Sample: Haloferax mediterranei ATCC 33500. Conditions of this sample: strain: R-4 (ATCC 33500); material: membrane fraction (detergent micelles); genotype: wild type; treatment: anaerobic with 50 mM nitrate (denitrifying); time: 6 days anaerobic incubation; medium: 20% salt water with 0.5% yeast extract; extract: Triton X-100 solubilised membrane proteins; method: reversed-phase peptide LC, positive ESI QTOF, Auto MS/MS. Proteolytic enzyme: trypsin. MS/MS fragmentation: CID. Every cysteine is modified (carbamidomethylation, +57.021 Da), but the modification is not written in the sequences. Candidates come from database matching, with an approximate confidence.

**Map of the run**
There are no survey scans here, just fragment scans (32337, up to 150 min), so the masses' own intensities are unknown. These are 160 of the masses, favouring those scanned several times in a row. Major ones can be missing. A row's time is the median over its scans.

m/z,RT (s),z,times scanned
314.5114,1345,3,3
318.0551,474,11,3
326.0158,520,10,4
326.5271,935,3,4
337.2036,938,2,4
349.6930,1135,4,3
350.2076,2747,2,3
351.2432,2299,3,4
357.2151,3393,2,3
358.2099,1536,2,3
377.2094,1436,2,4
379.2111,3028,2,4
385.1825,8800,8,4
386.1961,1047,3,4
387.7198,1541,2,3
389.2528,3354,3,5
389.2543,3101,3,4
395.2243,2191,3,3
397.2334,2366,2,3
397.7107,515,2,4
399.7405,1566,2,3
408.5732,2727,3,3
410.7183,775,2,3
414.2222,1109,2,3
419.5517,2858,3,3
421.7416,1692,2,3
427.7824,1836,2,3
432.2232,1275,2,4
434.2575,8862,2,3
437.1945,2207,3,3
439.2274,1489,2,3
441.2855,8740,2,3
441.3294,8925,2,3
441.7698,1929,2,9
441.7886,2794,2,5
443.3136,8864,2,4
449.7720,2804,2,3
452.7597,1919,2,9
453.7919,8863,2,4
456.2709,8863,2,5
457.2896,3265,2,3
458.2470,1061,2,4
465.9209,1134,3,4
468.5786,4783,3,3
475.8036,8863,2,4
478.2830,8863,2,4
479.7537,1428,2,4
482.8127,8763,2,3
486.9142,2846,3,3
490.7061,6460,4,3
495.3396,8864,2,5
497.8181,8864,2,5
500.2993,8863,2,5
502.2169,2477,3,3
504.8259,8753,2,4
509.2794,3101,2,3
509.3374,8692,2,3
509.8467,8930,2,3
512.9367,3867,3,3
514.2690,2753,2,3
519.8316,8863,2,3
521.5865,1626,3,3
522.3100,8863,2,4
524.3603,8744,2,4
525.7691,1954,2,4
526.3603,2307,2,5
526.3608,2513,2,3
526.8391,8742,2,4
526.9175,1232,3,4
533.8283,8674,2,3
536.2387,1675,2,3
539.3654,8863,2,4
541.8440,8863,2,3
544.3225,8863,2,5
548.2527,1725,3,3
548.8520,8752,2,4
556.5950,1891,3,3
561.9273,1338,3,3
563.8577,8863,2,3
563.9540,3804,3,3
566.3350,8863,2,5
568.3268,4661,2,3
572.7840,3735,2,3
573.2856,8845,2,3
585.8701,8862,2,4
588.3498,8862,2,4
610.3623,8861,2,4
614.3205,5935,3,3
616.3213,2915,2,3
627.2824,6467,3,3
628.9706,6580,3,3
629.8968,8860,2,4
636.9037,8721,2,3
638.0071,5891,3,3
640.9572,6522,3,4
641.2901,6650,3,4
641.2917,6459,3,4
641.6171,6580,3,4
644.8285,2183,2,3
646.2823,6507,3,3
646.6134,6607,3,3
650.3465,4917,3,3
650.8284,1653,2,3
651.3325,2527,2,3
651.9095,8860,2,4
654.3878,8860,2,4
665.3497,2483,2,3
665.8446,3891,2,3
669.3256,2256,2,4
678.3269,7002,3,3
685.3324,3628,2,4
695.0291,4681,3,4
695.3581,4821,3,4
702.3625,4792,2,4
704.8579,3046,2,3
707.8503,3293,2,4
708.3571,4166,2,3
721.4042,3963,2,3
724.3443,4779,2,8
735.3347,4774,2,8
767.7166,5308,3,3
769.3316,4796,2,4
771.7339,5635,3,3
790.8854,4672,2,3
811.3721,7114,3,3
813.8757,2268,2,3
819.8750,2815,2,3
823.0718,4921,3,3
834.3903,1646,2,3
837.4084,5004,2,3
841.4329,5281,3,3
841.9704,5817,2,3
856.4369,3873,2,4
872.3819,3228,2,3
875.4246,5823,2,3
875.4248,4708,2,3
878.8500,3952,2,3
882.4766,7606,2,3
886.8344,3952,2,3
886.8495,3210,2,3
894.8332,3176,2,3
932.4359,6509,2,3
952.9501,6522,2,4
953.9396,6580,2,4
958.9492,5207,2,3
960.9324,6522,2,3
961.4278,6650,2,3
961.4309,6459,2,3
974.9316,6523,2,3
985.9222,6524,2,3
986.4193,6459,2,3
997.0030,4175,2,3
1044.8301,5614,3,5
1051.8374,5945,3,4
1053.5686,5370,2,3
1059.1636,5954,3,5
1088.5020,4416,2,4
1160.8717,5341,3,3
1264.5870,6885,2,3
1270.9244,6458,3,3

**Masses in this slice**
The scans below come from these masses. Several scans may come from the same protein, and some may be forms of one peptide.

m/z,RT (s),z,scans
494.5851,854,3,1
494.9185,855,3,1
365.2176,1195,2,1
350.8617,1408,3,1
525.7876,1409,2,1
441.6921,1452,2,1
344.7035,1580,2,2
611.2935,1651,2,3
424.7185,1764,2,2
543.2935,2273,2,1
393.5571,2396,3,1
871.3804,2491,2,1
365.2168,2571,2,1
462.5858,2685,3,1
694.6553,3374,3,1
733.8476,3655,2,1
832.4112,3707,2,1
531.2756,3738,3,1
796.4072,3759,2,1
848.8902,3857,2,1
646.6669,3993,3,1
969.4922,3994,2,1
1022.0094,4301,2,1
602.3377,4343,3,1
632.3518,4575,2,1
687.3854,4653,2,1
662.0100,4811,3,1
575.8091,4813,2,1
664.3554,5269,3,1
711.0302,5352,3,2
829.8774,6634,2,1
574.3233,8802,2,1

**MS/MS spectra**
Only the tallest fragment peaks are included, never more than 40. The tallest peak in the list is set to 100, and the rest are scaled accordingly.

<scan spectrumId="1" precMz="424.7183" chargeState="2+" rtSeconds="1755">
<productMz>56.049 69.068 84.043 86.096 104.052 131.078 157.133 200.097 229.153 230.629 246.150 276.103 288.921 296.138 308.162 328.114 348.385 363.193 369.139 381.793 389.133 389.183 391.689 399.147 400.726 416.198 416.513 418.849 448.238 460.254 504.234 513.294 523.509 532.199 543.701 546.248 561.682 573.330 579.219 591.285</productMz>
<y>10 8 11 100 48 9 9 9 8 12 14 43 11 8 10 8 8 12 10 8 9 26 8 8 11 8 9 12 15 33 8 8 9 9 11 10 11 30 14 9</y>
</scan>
Plausible peptides:
- SGMLPSTR 90%
Protein: Heat-shock protein Hsp20 (hsp20_2, I3R1P2)
Ions assigned:
363.193 y3
460.254 y4
230.629 y4^2
573.330 y5
276.103 b3
389.183 b4
416.198 parent-NH3^2
86.096 Imm-L/I
104.052 Imm-M

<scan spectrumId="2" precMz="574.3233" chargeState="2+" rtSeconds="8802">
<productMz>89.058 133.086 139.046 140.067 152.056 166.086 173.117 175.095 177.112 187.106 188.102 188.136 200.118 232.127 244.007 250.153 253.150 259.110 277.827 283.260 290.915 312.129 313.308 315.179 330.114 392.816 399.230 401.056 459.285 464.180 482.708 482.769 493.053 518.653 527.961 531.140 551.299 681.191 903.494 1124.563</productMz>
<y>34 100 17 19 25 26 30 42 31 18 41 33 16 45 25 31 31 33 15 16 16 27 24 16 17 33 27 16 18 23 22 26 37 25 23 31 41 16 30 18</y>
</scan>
Plausible peptides: unknown

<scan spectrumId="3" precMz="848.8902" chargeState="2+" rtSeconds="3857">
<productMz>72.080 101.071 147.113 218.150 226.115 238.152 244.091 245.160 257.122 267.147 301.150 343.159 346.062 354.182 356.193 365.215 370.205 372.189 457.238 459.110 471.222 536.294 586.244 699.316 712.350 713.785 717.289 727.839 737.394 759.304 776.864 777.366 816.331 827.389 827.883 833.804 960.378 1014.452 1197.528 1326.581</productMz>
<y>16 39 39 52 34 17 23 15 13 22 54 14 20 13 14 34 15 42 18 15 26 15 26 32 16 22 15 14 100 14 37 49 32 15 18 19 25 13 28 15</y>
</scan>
Plausible peptides: unidentified

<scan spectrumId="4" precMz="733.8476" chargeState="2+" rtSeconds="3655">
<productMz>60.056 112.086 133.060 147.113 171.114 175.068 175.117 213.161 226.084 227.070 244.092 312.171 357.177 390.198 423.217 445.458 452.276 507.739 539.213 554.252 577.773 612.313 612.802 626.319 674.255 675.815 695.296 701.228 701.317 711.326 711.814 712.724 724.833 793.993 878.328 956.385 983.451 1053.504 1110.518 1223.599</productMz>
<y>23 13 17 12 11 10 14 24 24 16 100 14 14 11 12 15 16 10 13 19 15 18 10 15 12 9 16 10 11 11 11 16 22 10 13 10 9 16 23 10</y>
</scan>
Plausible peptides:
- DQIGGTFQNDMLK 90%
Protein: Methylmalonyl-CoA mutase (sbm, I3R2X8)
Ions assigned:
147.113 y1
1053.504 y9
1110.518 y10
1223.599 y11
612.313 y11^2
244.092 b2
357.177 b3
226.084 b2-H2O
227.070 b2-NH3
554.252 b6-H2O
701.317 b7-H2O
724.833 parent-H2O^2
171.114 int(IG)

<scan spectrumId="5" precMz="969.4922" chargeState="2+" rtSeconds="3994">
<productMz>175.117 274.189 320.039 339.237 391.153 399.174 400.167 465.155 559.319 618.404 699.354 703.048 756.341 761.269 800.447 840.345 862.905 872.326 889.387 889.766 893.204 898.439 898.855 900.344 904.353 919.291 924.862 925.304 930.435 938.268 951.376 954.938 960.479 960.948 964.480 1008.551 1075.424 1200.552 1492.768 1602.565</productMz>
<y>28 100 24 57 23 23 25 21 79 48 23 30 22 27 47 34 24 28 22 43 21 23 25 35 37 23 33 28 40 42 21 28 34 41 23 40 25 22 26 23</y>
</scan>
Plausible peptides:
- AAPFQDATGAHAGALLGDVR 90%
Protein: Archaeal Lon protease (lonB, I3R2K5)
Ions assigned:
175.117 y1
274.189 y2
559.319 y5
800.447 y8
1008.551 y10
930.435 b10
1492.768 b16
960.479 parent-H2O^2

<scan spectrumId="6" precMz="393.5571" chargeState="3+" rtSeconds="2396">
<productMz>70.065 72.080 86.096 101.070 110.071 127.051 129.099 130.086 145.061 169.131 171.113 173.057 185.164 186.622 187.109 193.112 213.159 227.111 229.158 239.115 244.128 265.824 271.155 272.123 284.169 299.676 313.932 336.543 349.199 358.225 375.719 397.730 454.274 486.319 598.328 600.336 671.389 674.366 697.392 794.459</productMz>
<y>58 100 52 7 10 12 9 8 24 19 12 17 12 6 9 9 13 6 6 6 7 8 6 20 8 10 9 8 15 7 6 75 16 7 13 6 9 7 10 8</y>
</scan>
Plausible peptides:
- GDVLPVGGVTHK 99%
Protein: Archaeal Lon protease (lonB, I3R2K5)
Ions assigned:
284.169 y2
193.112 y3^2
271.155 y5^2
598.328 y6
697.392 y7
349.199 y7^2
794.459 y8
397.730 y8^2
454.274 y9^2
173.057 b2
272.123 b3
130.086 y1-NH3
145.061 a2
244.128 a3
185.164 int(VL-CO)
213.159 int(VL)
70.065 Imm-P
72.080 Imm-V
86.096 Imm-L/I
110.071 Imm-H

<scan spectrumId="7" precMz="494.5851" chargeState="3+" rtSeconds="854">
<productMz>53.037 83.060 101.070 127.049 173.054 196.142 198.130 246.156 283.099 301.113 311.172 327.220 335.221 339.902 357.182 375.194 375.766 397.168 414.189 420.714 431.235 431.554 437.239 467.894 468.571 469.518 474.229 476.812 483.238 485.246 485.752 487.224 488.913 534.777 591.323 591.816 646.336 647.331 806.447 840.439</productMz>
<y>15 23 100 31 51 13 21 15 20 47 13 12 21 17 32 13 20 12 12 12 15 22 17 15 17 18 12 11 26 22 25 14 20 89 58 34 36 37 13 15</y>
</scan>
Plausible peptides:
- GDQIVEAHKEEAR 99%
Protein: Archaeal Lon protease (lonB, I3R2K5)
Ions assigned:
246.156 y2
375.194 y3
840.439 y7
420.714 y7^2
485.246 y8^2
534.777 y9^2
591.323 y10^2
173.054 b2
301.113 b3
357.182 y3-H2O
487.224 y4-NH3
646.336 y11-H2O^2
283.099 b3-H2O
397.168 b4-NH3
488.913 parent-NH3^3
101.070 Imm-Q
485.752 y8^2 isotope

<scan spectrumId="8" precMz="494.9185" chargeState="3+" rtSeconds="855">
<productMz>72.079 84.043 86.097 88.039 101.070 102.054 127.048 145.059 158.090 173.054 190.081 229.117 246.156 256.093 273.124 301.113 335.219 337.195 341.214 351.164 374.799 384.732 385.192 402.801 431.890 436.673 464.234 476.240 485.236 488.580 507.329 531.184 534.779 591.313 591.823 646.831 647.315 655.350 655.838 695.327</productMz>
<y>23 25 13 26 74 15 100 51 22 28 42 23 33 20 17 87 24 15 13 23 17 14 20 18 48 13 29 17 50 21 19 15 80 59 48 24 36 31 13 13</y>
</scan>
Plausible peptides:
- GDQIVEAHKEEAR isolated at M+1 70%
Protein: Archaeal Lon protease (lonB, I3R2K5), if the peptide is right
Ions assigned:
246.156 y2
385.192 y6^2
485.236 y8^2
534.779 y9^2
591.313 y10^2
655.350 y11^2
173.054 b2
301.113 b3
158.090 y1-NH3
476.240 y8-H2O^2
646.831 y11-NH3^2
695.327 b7-H2O
145.059 a2
273.124 a3
488.580 parent-H2O^3
229.117 int(VE)
337.195 int(AHK)
341.214 int(QIV)
72.079 Imm-V
84.043 Imm-E-H2O
86.097 Imm-L/I
88.039 Imm-D
101.070 Imm-Q
102.054 Imm-E

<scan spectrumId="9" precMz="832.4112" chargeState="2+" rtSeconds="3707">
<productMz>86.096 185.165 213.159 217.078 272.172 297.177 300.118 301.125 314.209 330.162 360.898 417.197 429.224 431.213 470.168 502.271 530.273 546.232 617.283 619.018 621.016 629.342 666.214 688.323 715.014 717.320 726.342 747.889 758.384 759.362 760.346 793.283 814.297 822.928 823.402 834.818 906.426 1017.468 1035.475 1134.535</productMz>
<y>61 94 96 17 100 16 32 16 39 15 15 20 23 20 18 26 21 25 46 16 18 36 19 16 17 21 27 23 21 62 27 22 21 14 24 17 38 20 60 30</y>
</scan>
Plausible peptides:
- LVTDTVEFAADETPR 99%
Protein: Methylmalonyl-CoA mutase (sbm, I3R2X8)
Ions assigned:
272.172 y2
502.271 y4
617.283 y5
688.323 y6
759.362 y7
906.426 y8
1035.475 y9
1134.535 y10
726.342 y13^2
213.159 b2
314.209 b3
530.273 b5
629.342 b6
758.384 b7
1017.468 y9-H2O
717.320 y13-H2O^2
185.165 a2
823.402 parent-H2O^2
330.162 int(TVE)
417.197 int(VTDT)
86.096 Imm-L/I

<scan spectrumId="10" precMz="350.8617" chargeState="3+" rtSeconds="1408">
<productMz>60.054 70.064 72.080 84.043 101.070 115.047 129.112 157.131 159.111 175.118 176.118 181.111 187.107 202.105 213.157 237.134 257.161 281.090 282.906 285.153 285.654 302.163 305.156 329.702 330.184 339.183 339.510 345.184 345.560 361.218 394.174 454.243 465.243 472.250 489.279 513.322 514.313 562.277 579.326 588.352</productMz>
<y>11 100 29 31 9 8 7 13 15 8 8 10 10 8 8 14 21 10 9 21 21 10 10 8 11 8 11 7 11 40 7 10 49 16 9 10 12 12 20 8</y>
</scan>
Plausible peptides:
- VHDLPQSVR 99%
Protein: DUF7119 domain-containing protein (HFX_1921, I3R5V8)
Ions assigned:
175.118 y1
361.218 y3
181.111 y3^2
489.279 y4
237.134 b2
465.243 b4
257.161 y2-NH3
472.250 y4-NH3
285.153 y5-NH3^2
345.184 parent-NH3^3
159.111 int(SV-CO)
187.107 int(SV)
70.064 Imm-P
72.080 Imm-V
84.043 Imm-Q-NH3
101.070 Imm-Q
129.112 Imm-R

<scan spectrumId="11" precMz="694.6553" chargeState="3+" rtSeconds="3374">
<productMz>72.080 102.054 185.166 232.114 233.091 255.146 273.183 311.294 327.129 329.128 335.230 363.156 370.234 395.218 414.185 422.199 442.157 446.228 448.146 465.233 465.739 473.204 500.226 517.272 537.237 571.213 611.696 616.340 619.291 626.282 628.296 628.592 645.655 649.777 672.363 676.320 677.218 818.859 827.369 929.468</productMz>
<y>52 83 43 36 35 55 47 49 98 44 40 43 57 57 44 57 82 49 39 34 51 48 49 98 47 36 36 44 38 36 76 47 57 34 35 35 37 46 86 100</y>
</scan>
Plausible peptides:
- AHEAVGFDPNDPESVAEAAR 90%
Protein: DUF7119 domain-containing protein (HFX_1921, I3R5V8)
Ions assigned:
446.228 y4
517.272 y5
616.340 y6
929.468 y9
465.233 y9^2
628.296 y12^2
827.369 b8
414.185 b8^2
818.859 b16^2
619.291 y12-H2O^2
327.129 int(DPN)
442.157 int(DPND)
72.080 Imm-V
102.054 Imm-E

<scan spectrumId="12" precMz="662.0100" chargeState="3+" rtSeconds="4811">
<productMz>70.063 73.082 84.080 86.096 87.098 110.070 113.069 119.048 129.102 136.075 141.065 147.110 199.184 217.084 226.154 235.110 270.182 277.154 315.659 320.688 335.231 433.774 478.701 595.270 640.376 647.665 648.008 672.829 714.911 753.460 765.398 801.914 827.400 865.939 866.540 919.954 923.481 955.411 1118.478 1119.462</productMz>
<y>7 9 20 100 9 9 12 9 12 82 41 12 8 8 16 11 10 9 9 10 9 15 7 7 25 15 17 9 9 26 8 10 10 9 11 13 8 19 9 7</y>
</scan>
Plausible peptides:
- KSVPLDLHEEDGQEIFK 60%
Protein: L-carnitine dehydratase/bile acid-inducible protein F / alpha-methylacyl-CoA racemase (caiB, I3R5P8), if the peptide is right
Ions assigned:
147.110 y1
672.829 y11^2
640.376 b6
320.688 b6^2
753.460 b7
129.102 y1-H2O
277.154 y2-NH3
919.954 y16-NH3^2
70.063 Imm-P
84.080 Imm-K-NH3
86.096 Imm-L/I
110.070 Imm-H

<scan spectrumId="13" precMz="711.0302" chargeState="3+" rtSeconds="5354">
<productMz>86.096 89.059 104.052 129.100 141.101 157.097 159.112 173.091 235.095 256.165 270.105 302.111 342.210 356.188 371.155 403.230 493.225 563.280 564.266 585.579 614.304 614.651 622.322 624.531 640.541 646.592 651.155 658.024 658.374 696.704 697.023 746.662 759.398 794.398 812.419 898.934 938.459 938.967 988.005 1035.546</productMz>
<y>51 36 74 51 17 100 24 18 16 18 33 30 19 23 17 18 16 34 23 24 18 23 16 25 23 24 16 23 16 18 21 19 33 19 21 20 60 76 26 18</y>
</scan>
Plausible peptides: none found

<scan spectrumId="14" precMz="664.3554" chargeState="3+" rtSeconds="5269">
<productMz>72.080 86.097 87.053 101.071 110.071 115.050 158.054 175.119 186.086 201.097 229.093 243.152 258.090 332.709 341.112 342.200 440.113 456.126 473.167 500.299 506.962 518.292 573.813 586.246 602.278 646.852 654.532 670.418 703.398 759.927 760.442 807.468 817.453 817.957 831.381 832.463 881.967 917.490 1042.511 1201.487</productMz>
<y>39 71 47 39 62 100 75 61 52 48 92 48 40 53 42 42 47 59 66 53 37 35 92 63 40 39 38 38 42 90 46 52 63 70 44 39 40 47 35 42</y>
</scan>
Plausible peptides: no peptide assigned

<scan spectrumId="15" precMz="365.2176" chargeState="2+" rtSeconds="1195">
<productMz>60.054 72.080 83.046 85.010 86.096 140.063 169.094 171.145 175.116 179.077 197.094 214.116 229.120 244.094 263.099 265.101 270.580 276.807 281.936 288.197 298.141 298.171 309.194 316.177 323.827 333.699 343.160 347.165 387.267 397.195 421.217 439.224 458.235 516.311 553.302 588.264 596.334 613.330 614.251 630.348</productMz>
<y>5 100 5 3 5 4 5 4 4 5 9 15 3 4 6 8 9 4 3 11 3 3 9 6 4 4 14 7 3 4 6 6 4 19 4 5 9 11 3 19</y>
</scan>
Plausible peptides:
- DLGGLVR 65%
Protein: Archaeal Lon protease (lonB, I3R2K5), if the peptide is right
Ions assigned:
175.116 y1
387.267 y3
229.120 b2
343.160 b4
72.080 Imm-V
86.096 Imm-L/I

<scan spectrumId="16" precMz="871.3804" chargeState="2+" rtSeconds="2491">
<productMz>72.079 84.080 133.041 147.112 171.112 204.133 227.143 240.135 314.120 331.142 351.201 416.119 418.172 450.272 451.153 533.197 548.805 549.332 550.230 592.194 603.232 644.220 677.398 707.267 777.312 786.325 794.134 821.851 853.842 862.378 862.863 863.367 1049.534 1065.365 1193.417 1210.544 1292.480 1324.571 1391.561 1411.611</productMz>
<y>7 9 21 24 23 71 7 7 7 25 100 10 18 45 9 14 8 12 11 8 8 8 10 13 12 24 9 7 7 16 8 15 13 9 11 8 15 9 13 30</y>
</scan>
Plausible peptides:
- VACSDCENEQVVFGK 99%
Protein: Small ribosomal subunit protein eS27 (rps27E, I3R2C3)
Ions assigned:
147.112 y1
204.133 y2
351.201 y3
450.272 y4
549.332 y5
677.398 y6
1049.534 y9
1324.571 y11
1411.611 y12
786.325 y13^2
821.851 y14^2
171.112 b2
331.142 b3
418.172 b4
533.197 b5
1065.365 b9
1193.417 b10
1292.480 b11
1391.561 b12
777.312 y13-H2O^2
862.378 parent-H2O^2
862.863 parent-NH3^2
72.079 Imm-V
84.080 Imm-K-NH3
133.041 Imm-C(cam)
863.367 parent-NH3^2 isotope

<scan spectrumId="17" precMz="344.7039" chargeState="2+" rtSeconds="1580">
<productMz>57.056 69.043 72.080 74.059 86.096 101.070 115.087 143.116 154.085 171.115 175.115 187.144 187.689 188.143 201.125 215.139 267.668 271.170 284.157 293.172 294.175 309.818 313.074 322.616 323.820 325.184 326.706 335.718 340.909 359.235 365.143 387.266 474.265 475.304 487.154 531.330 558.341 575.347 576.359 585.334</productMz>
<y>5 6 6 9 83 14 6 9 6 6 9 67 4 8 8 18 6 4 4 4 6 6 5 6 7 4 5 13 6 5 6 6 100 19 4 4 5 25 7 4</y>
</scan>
Plausible peptides: unknown

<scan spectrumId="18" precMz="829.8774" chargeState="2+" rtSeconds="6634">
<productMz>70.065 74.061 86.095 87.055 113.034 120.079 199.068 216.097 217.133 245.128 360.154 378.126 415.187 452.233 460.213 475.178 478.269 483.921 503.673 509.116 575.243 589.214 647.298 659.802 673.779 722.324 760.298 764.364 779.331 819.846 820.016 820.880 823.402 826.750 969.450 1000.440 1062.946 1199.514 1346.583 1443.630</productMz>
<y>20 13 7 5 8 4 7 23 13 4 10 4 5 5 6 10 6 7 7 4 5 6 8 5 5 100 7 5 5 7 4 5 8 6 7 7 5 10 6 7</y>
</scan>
Plausible peptides:
- TNPFDDFEELFER 90%
Protein: Heat-shock protein Hsp20 (hsp20_2, I3R1P2)
Ions assigned:
969.450 y7
1199.514 y9
1346.583 y10
1443.630 y11
722.324 y11^2
779.331 y12^2
216.097 b2
460.213 b4
575.243 b5
199.068 b2-NH3
74.061 a1
217.133 int(PF-CO)
245.128 int(PF)
360.154 int(PFD)
378.126 int(FDD)
475.178 int(PFDD)
70.065 Imm-P
86.095 Imm-L/I
87.055 Imm-N
120.079 Imm-F

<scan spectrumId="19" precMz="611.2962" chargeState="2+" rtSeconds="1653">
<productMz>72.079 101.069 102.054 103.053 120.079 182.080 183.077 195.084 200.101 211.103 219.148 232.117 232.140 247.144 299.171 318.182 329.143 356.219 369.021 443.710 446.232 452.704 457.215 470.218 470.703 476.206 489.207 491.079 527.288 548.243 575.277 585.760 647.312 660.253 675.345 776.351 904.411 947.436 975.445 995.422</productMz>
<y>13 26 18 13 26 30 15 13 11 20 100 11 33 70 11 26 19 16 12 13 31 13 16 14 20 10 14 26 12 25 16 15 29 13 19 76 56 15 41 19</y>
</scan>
Plausible peptides:
- FVAQEVSNDGR 99%
Protein: Archaeal Lon protease (lonB, I3R2K5)
Ions assigned:
232.140 y2
548.243 y5
647.312 y6
776.351 y7
904.411 y8
452.704 y8^2
975.445 y9
247.144 b2
318.182 b3
446.232 b4
575.277 b5
443.710 y8-H2O^2
219.148 a2
200.101 int(AQ)
299.171 int(VAQ)
329.143 int(AQE)
72.079 Imm-V
102.054 Imm-E
120.079 Imm-F

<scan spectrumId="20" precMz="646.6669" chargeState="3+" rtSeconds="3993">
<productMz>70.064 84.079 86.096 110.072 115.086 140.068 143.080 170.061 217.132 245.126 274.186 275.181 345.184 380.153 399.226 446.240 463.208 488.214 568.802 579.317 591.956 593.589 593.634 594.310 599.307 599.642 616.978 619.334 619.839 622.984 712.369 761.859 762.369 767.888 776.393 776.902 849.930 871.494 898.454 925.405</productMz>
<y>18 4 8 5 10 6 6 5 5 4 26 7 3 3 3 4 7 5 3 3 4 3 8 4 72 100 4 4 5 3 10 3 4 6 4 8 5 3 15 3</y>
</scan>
Plausible peptides:
- AAPFQDATGAHAGALLGDVR 90%
Protein: Archaeal Lon protease (lonB, I3R2K5)
Ions assigned:
274.186 y2
446.240 y4
871.494 y9
568.802 y12^2
619.334 y13^2
712.369 y15^2
776.393 y16^2
849.930 y17^2
898.454 y18^2
599.307 y18^3
622.984 y19^3
143.080 b2
767.888 y16-NH3^2
115.086 a2
488.214 int(PFQD)
70.064 Imm-P
86.096 Imm-L/I
110.072 Imm-H
599.642 y18^3 isotope
619.839 y13^2 isotope

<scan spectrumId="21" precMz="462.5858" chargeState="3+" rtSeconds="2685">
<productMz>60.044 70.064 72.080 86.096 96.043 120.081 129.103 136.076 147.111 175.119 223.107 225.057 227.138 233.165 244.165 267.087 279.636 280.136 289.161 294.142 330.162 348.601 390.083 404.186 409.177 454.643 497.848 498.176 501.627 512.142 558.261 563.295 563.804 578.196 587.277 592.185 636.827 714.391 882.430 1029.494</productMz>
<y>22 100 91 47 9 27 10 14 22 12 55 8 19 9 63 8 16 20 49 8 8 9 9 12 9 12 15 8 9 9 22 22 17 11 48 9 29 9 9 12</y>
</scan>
Plausible peptides:
- LFARPEVVDDPK 80%
Protein: ATP phosphoribosyltransferase (hisG, I3R0Z4), if the peptide is right
Ions assigned:
147.111 y1
244.165 y2
563.295 y10^2
636.827 y11^2
714.391 b6
227.138 y2-NH3
233.165 a2
70.064 Imm-P
72.080 Imm-V
86.096 Imm-L/I
120.081 Imm-F

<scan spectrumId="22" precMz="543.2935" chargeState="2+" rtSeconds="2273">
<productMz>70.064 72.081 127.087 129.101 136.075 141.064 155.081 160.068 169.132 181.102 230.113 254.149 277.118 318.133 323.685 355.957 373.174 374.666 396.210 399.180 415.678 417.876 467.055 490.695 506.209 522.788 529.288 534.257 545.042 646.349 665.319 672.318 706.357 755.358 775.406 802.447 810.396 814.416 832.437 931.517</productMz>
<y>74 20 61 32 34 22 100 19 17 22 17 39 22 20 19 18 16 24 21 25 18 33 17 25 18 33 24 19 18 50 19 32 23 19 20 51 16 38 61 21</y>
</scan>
Plausible peptides: no reliable match

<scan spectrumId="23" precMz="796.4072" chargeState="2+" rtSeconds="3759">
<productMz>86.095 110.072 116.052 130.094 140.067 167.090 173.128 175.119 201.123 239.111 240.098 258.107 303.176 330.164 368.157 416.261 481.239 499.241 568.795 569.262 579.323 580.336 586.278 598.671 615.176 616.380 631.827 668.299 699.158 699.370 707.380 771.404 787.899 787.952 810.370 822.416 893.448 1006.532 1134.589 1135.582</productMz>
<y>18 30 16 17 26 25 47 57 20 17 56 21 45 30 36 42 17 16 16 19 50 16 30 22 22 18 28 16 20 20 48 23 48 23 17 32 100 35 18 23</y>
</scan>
Plausible peptides:
- SIEQQIADQYIQR 99%
Protein: Archaeal Lon protease (lonB, I3R2K5)
Ions assigned:
175.119 y1
303.176 y2
416.261 y3
579.323 y4
707.380 y5
822.416 y6
893.448 y7
1006.532 y8
1134.589 y9
631.827 y10^2
201.123 b2
330.164 b3
586.278 b5
699.370 b6
569.262 b5-NH3
173.128 a2
787.899 parent-NH3^2
240.098 int(EQ-H2O)
258.107 int(EQ)
86.095 Imm-L/I

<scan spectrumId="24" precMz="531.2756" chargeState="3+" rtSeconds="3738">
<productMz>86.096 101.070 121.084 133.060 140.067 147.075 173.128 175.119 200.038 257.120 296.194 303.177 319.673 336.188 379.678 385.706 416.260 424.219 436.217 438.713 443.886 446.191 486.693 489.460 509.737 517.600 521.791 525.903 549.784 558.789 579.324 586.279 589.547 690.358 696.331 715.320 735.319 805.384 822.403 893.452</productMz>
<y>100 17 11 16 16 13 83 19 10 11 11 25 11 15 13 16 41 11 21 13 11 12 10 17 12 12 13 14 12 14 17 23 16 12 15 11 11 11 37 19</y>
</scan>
Same neutral mass as scan 23, in a different charge state and at about the same time. Recurring here: scan 23's b5, y1, y2, y3, y4, y6 and y7.
Plausible peptides:
- SIEQQIADQYIQR 99%
Protein: Archaeal Lon protease (lonB, I3R2K5)
Ions assigned:
175.119 y1
303.177 y2
416.260 y3
579.324 y4
822.403 y6
893.452 y7
586.279 b5
690.358 y5-NH3
805.384 y6-NH3
438.713 y7-NH3^2
558.789 y9-H2O^2
173.128 a2
86.096 Imm-L/I
101.070 Imm-Q

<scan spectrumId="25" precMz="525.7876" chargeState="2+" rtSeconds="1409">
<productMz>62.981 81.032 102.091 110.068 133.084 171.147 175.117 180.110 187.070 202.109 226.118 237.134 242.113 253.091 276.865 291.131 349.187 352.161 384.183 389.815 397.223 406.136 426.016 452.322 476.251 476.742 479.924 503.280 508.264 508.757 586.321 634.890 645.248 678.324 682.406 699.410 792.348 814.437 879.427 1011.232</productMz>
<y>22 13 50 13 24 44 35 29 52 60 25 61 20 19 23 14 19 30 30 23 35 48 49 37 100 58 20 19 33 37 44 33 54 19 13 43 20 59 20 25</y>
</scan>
Plausible peptides:
- VHDLPQSVR 99%
Protein: DUF7119 domain-containing protein (HFX_1921, I3R5V8)
Ions assigned:
175.117 y1
586.321 y5
699.410 y6
814.437 y7
476.251 y8^2
237.134 b2
352.161 b3
110.068 Imm-H

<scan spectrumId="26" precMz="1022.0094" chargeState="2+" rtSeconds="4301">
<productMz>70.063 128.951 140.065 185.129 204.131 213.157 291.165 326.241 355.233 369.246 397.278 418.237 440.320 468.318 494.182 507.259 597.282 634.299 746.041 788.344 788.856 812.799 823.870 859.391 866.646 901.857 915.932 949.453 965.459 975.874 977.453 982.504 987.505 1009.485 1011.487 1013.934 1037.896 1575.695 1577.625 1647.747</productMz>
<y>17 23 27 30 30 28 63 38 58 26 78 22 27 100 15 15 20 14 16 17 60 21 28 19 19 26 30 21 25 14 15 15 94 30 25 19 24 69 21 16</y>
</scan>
Plausible peptides:
- LVLAAPEDGDIESVEDVSGK 90%
Protein: ATP phosphoribosyltransferase (hisG, I3R0Z4)
Ions assigned:
204.131 y2
291.165 y3
634.299 y6
949.453 y9
1575.695 y15
788.344 y15^2
823.870 y16^2
859.391 y17^2
915.932 y18^2
965.459 y19^2
213.157 b2
326.241 b3
397.278 b4
468.318 b5
440.320 a5
185.129 int(LA)
355.233 int(VLAA)
70.063 Imm-P

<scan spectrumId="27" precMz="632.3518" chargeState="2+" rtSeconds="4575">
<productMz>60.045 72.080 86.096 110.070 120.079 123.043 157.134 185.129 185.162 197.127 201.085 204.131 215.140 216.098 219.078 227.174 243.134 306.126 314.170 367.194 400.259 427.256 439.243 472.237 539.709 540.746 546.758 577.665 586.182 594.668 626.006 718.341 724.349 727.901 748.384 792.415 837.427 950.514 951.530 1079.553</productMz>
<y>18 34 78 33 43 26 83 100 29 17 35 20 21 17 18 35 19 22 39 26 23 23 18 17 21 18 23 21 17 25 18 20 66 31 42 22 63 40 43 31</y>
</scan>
Plausible peptides:
- LAELLDLEYGK 90%
Protein: ATP phosphoribosyltransferase (hisG, I3R0Z4)
Ions assigned:
204.131 y2
367.194 y3
724.349 y6
837.427 y7
950.514 y8
1079.553 y9
185.129 b2
314.170 b3
427.256 b4
157.134 a2
201.085 int(AE)
215.140 int(EL-CO)
227.174 int(LL)
243.134 int(EL)
86.096 Imm-L/I

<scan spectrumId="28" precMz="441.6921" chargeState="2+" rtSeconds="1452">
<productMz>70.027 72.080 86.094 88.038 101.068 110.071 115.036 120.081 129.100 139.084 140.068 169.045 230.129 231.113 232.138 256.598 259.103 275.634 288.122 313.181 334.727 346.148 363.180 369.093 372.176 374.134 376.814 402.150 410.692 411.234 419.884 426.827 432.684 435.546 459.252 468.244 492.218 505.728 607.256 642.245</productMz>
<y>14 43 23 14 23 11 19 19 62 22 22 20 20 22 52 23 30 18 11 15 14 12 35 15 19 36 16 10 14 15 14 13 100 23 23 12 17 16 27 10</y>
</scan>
Plausible peptides:
- QFDEMGR 75%
Protein: Heat-shock protein Hsp20 (hsp20_2, I3R1P2), if the peptide is right
Ions assigned:
232.138 y2
363.180 y3
492.218 y4
607.256 y5
346.148 y3-NH3
259.103 b2-NH3
374.134 b3-NH3
432.684 parent-H2O^2
120.081 Imm-F

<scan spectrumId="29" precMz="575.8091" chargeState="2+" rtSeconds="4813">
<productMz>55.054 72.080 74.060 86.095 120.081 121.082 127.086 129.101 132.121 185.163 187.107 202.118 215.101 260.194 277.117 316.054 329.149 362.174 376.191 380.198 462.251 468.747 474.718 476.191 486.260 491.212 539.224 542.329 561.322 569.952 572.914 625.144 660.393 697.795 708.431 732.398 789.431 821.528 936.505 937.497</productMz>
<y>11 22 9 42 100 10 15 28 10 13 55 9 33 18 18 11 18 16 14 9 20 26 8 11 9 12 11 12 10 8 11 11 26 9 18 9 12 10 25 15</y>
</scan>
Plausible peptides:
- DVFEVVSDLK 90%
Protein: ATP phosphoribosyltransferase (hisG, I3R0Z4)
Ions assigned:
260.194 y2
462.251 y4
561.322 y5
660.393 y6
789.431 y7
936.505 y8
468.747 y8^2
215.101 b2
362.174 b3
491.212 b4
129.101 y1-H2O
187.107 a2
277.117 int(FE)
72.080 Imm-V
86.095 Imm-L/I
120.081 Imm-F

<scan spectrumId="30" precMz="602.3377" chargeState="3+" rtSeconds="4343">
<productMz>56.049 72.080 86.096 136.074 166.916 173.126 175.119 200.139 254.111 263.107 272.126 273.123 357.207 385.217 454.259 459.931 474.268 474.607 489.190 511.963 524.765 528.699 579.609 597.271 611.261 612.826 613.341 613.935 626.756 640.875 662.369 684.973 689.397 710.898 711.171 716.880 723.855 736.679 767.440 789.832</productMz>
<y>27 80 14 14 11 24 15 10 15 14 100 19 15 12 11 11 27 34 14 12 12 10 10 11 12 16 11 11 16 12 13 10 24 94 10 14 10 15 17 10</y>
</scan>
Plausible peptides:
- GDVLPVGGVTHKIEAAAK(carb) 35%
Protein: Archaeal Lon protease (lonB, I3R2K5), if the peptide is right
Ions assigned:
662.369 y13^2
710.898 y14^2
767.440 y15^2
511.963 y15^3
272.126 b3
385.217 y4-H2O
254.111 b3-H2O
72.080 Imm-V
86.096 Imm-L/I

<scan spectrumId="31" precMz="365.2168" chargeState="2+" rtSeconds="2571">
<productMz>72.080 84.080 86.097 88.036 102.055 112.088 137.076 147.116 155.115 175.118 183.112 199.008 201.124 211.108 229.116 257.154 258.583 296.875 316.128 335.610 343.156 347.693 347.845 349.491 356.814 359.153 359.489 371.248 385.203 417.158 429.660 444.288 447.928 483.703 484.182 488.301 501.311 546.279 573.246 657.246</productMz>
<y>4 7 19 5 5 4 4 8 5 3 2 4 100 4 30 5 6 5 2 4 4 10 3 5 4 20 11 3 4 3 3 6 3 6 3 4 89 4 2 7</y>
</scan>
Plausible peptides:
- DLGGLVR 95%
Protein: Archaeal Lon protease (lonB, I3R2K5)
Ions assigned:
175.118 y1
444.288 y4
501.311 y5
229.116 b2
343.156 b4
257.154 y2-NH3
211.108 b2-H2O
201.124 a2
72.080 Imm-V
86.097 Imm-L/I

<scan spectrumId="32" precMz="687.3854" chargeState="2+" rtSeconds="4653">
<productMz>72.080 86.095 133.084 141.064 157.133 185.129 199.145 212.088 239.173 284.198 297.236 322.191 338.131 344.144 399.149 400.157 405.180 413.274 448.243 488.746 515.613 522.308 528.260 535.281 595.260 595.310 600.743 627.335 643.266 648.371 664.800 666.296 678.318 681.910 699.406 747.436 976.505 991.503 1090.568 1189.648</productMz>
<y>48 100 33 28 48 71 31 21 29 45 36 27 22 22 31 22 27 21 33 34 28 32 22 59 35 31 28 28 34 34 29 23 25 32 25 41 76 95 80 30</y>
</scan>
Plausible peptides:
- LAVVDEVLSSSVR 99%
Protein: ATP phosphoribosyltransferase (hisG, I3R0Z4)
Ions assigned:
448.243 y4
535.281 y5
648.371 y6
747.436 y7
991.503 y9
1090.568 y10
1189.648 y11
185.129 b2
284.198 b3
627.335 b6
157.133 a2
199.145 int(VV)
344.144 int(VDE)
72.080 Imm-V
86.095 Imm-L/I

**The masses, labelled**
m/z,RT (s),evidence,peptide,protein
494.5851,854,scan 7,GDQIVEAHKEEAR,lonB
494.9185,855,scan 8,GDQIVEAHKEEAR isolated at M+1 (uncertain),"lonB, if the peptide is right"
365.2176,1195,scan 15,DLGGLVR (uncertain),"lonB, if the peptide is right"
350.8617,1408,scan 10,VHDLPQSVR,DUF7119 domain-containing protein (I3R5V8)
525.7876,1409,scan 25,VHDLPQSVR,DUF7119 domain-containing protein (I3R5V8)
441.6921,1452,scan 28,QFDEMGR (uncertain),"Heat-shock protein Hsp20 (I3R1P2), if the peptide is right"
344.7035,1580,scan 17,unknown,-
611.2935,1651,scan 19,FVAQEVSNDGR,lonB
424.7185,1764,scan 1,SGMLPSTR,Heat-shock protein Hsp20 (I3R1P2)
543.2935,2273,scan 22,unknown,-
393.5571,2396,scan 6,GDVLPVGGVTHK,lonB
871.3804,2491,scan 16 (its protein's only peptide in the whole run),VACSDCENEQVVFGK,rps27E (rests on one peptide)
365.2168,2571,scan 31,DLGGLVR,lonB
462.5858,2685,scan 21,LFARPEVVDDPK (uncertain),"hisG, if the peptide is right"
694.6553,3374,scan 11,AHEAVGFDPNDPESVAEAAR,DUF7119 domain-containing protein (I3R5V8)
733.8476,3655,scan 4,DQIGGTFQNDMLK,sbm
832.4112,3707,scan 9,LVTDTVEFAADETPR,sbm
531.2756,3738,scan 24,SIEQQIADQYIQR,lonB
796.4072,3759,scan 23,SIEQQIADQYIQR,lonB
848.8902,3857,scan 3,unknown,-
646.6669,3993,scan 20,AAPFQDATGAHAGALLGDVR,lonB
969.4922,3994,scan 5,AAPFQDATGAHAGALLGDVR,lonB
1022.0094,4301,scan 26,LVLAAPEDGDIESVEDVSGK,hisG
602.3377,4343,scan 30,GDVLPVGGVTHKIEAAAK(carb) (only a guess),"lonB, if the peptide is right"
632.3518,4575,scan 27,LAELLDLEYGK,hisG
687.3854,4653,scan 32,LAVVDEVLSSSVR,hisG
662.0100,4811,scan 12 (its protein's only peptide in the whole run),KSVPLDLHEEDGQEIFK (uncertain),"caiB, if the peptide is right (rests on one peptide)"
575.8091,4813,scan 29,DVFEVVSDLK,hisG
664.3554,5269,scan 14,unknown,-
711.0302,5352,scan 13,unknown,-
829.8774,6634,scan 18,TNPFDDFEELFER,Heat-shock protein Hsp20 (I3R1P2)
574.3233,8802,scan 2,unknown,-

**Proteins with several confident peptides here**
- Scans 1 and 18: 2 peptides of Heat-shock protein Hsp20 (hsp20_2, I3R1P2). These scans cover residues 5-17 and 32-39 of its 148 residues. Scan 28 may belong here too.
- Scans 4 and 9: 2 peptides of Methylmalonyl-CoA mutase (sbm, I3R2X8). These scans cover residues 190-202 and 220-234 of its 566 residues.
- Scans 5, 6, 7, 19, 20, 23, 24 and 31: 6 peptides of Archaeal Lon protease (lonB, I3R2K5). These scans cover residues 161-173, 240-259, 385-395, 427-433, 461-473 and 601-612 of its 695 residues. Scans 8, 15 and 30 may belong here too.
- Scans 10, 11 and 25: 2 peptides of DUF7119 domain-containing protein (HFX_1921, I3R5V8). These scans cover residues 36-55 and 112-120 of its 224 residues.
- Scans 26, 27, 29 and 32: 4 peptides of ATP phosphoribosyltransferase (hisG, I3R0Z4). These scans cover residues 79-89, 92-111, 168-180 and 255-264 of its 281 residues. Scan 21 may belong here too.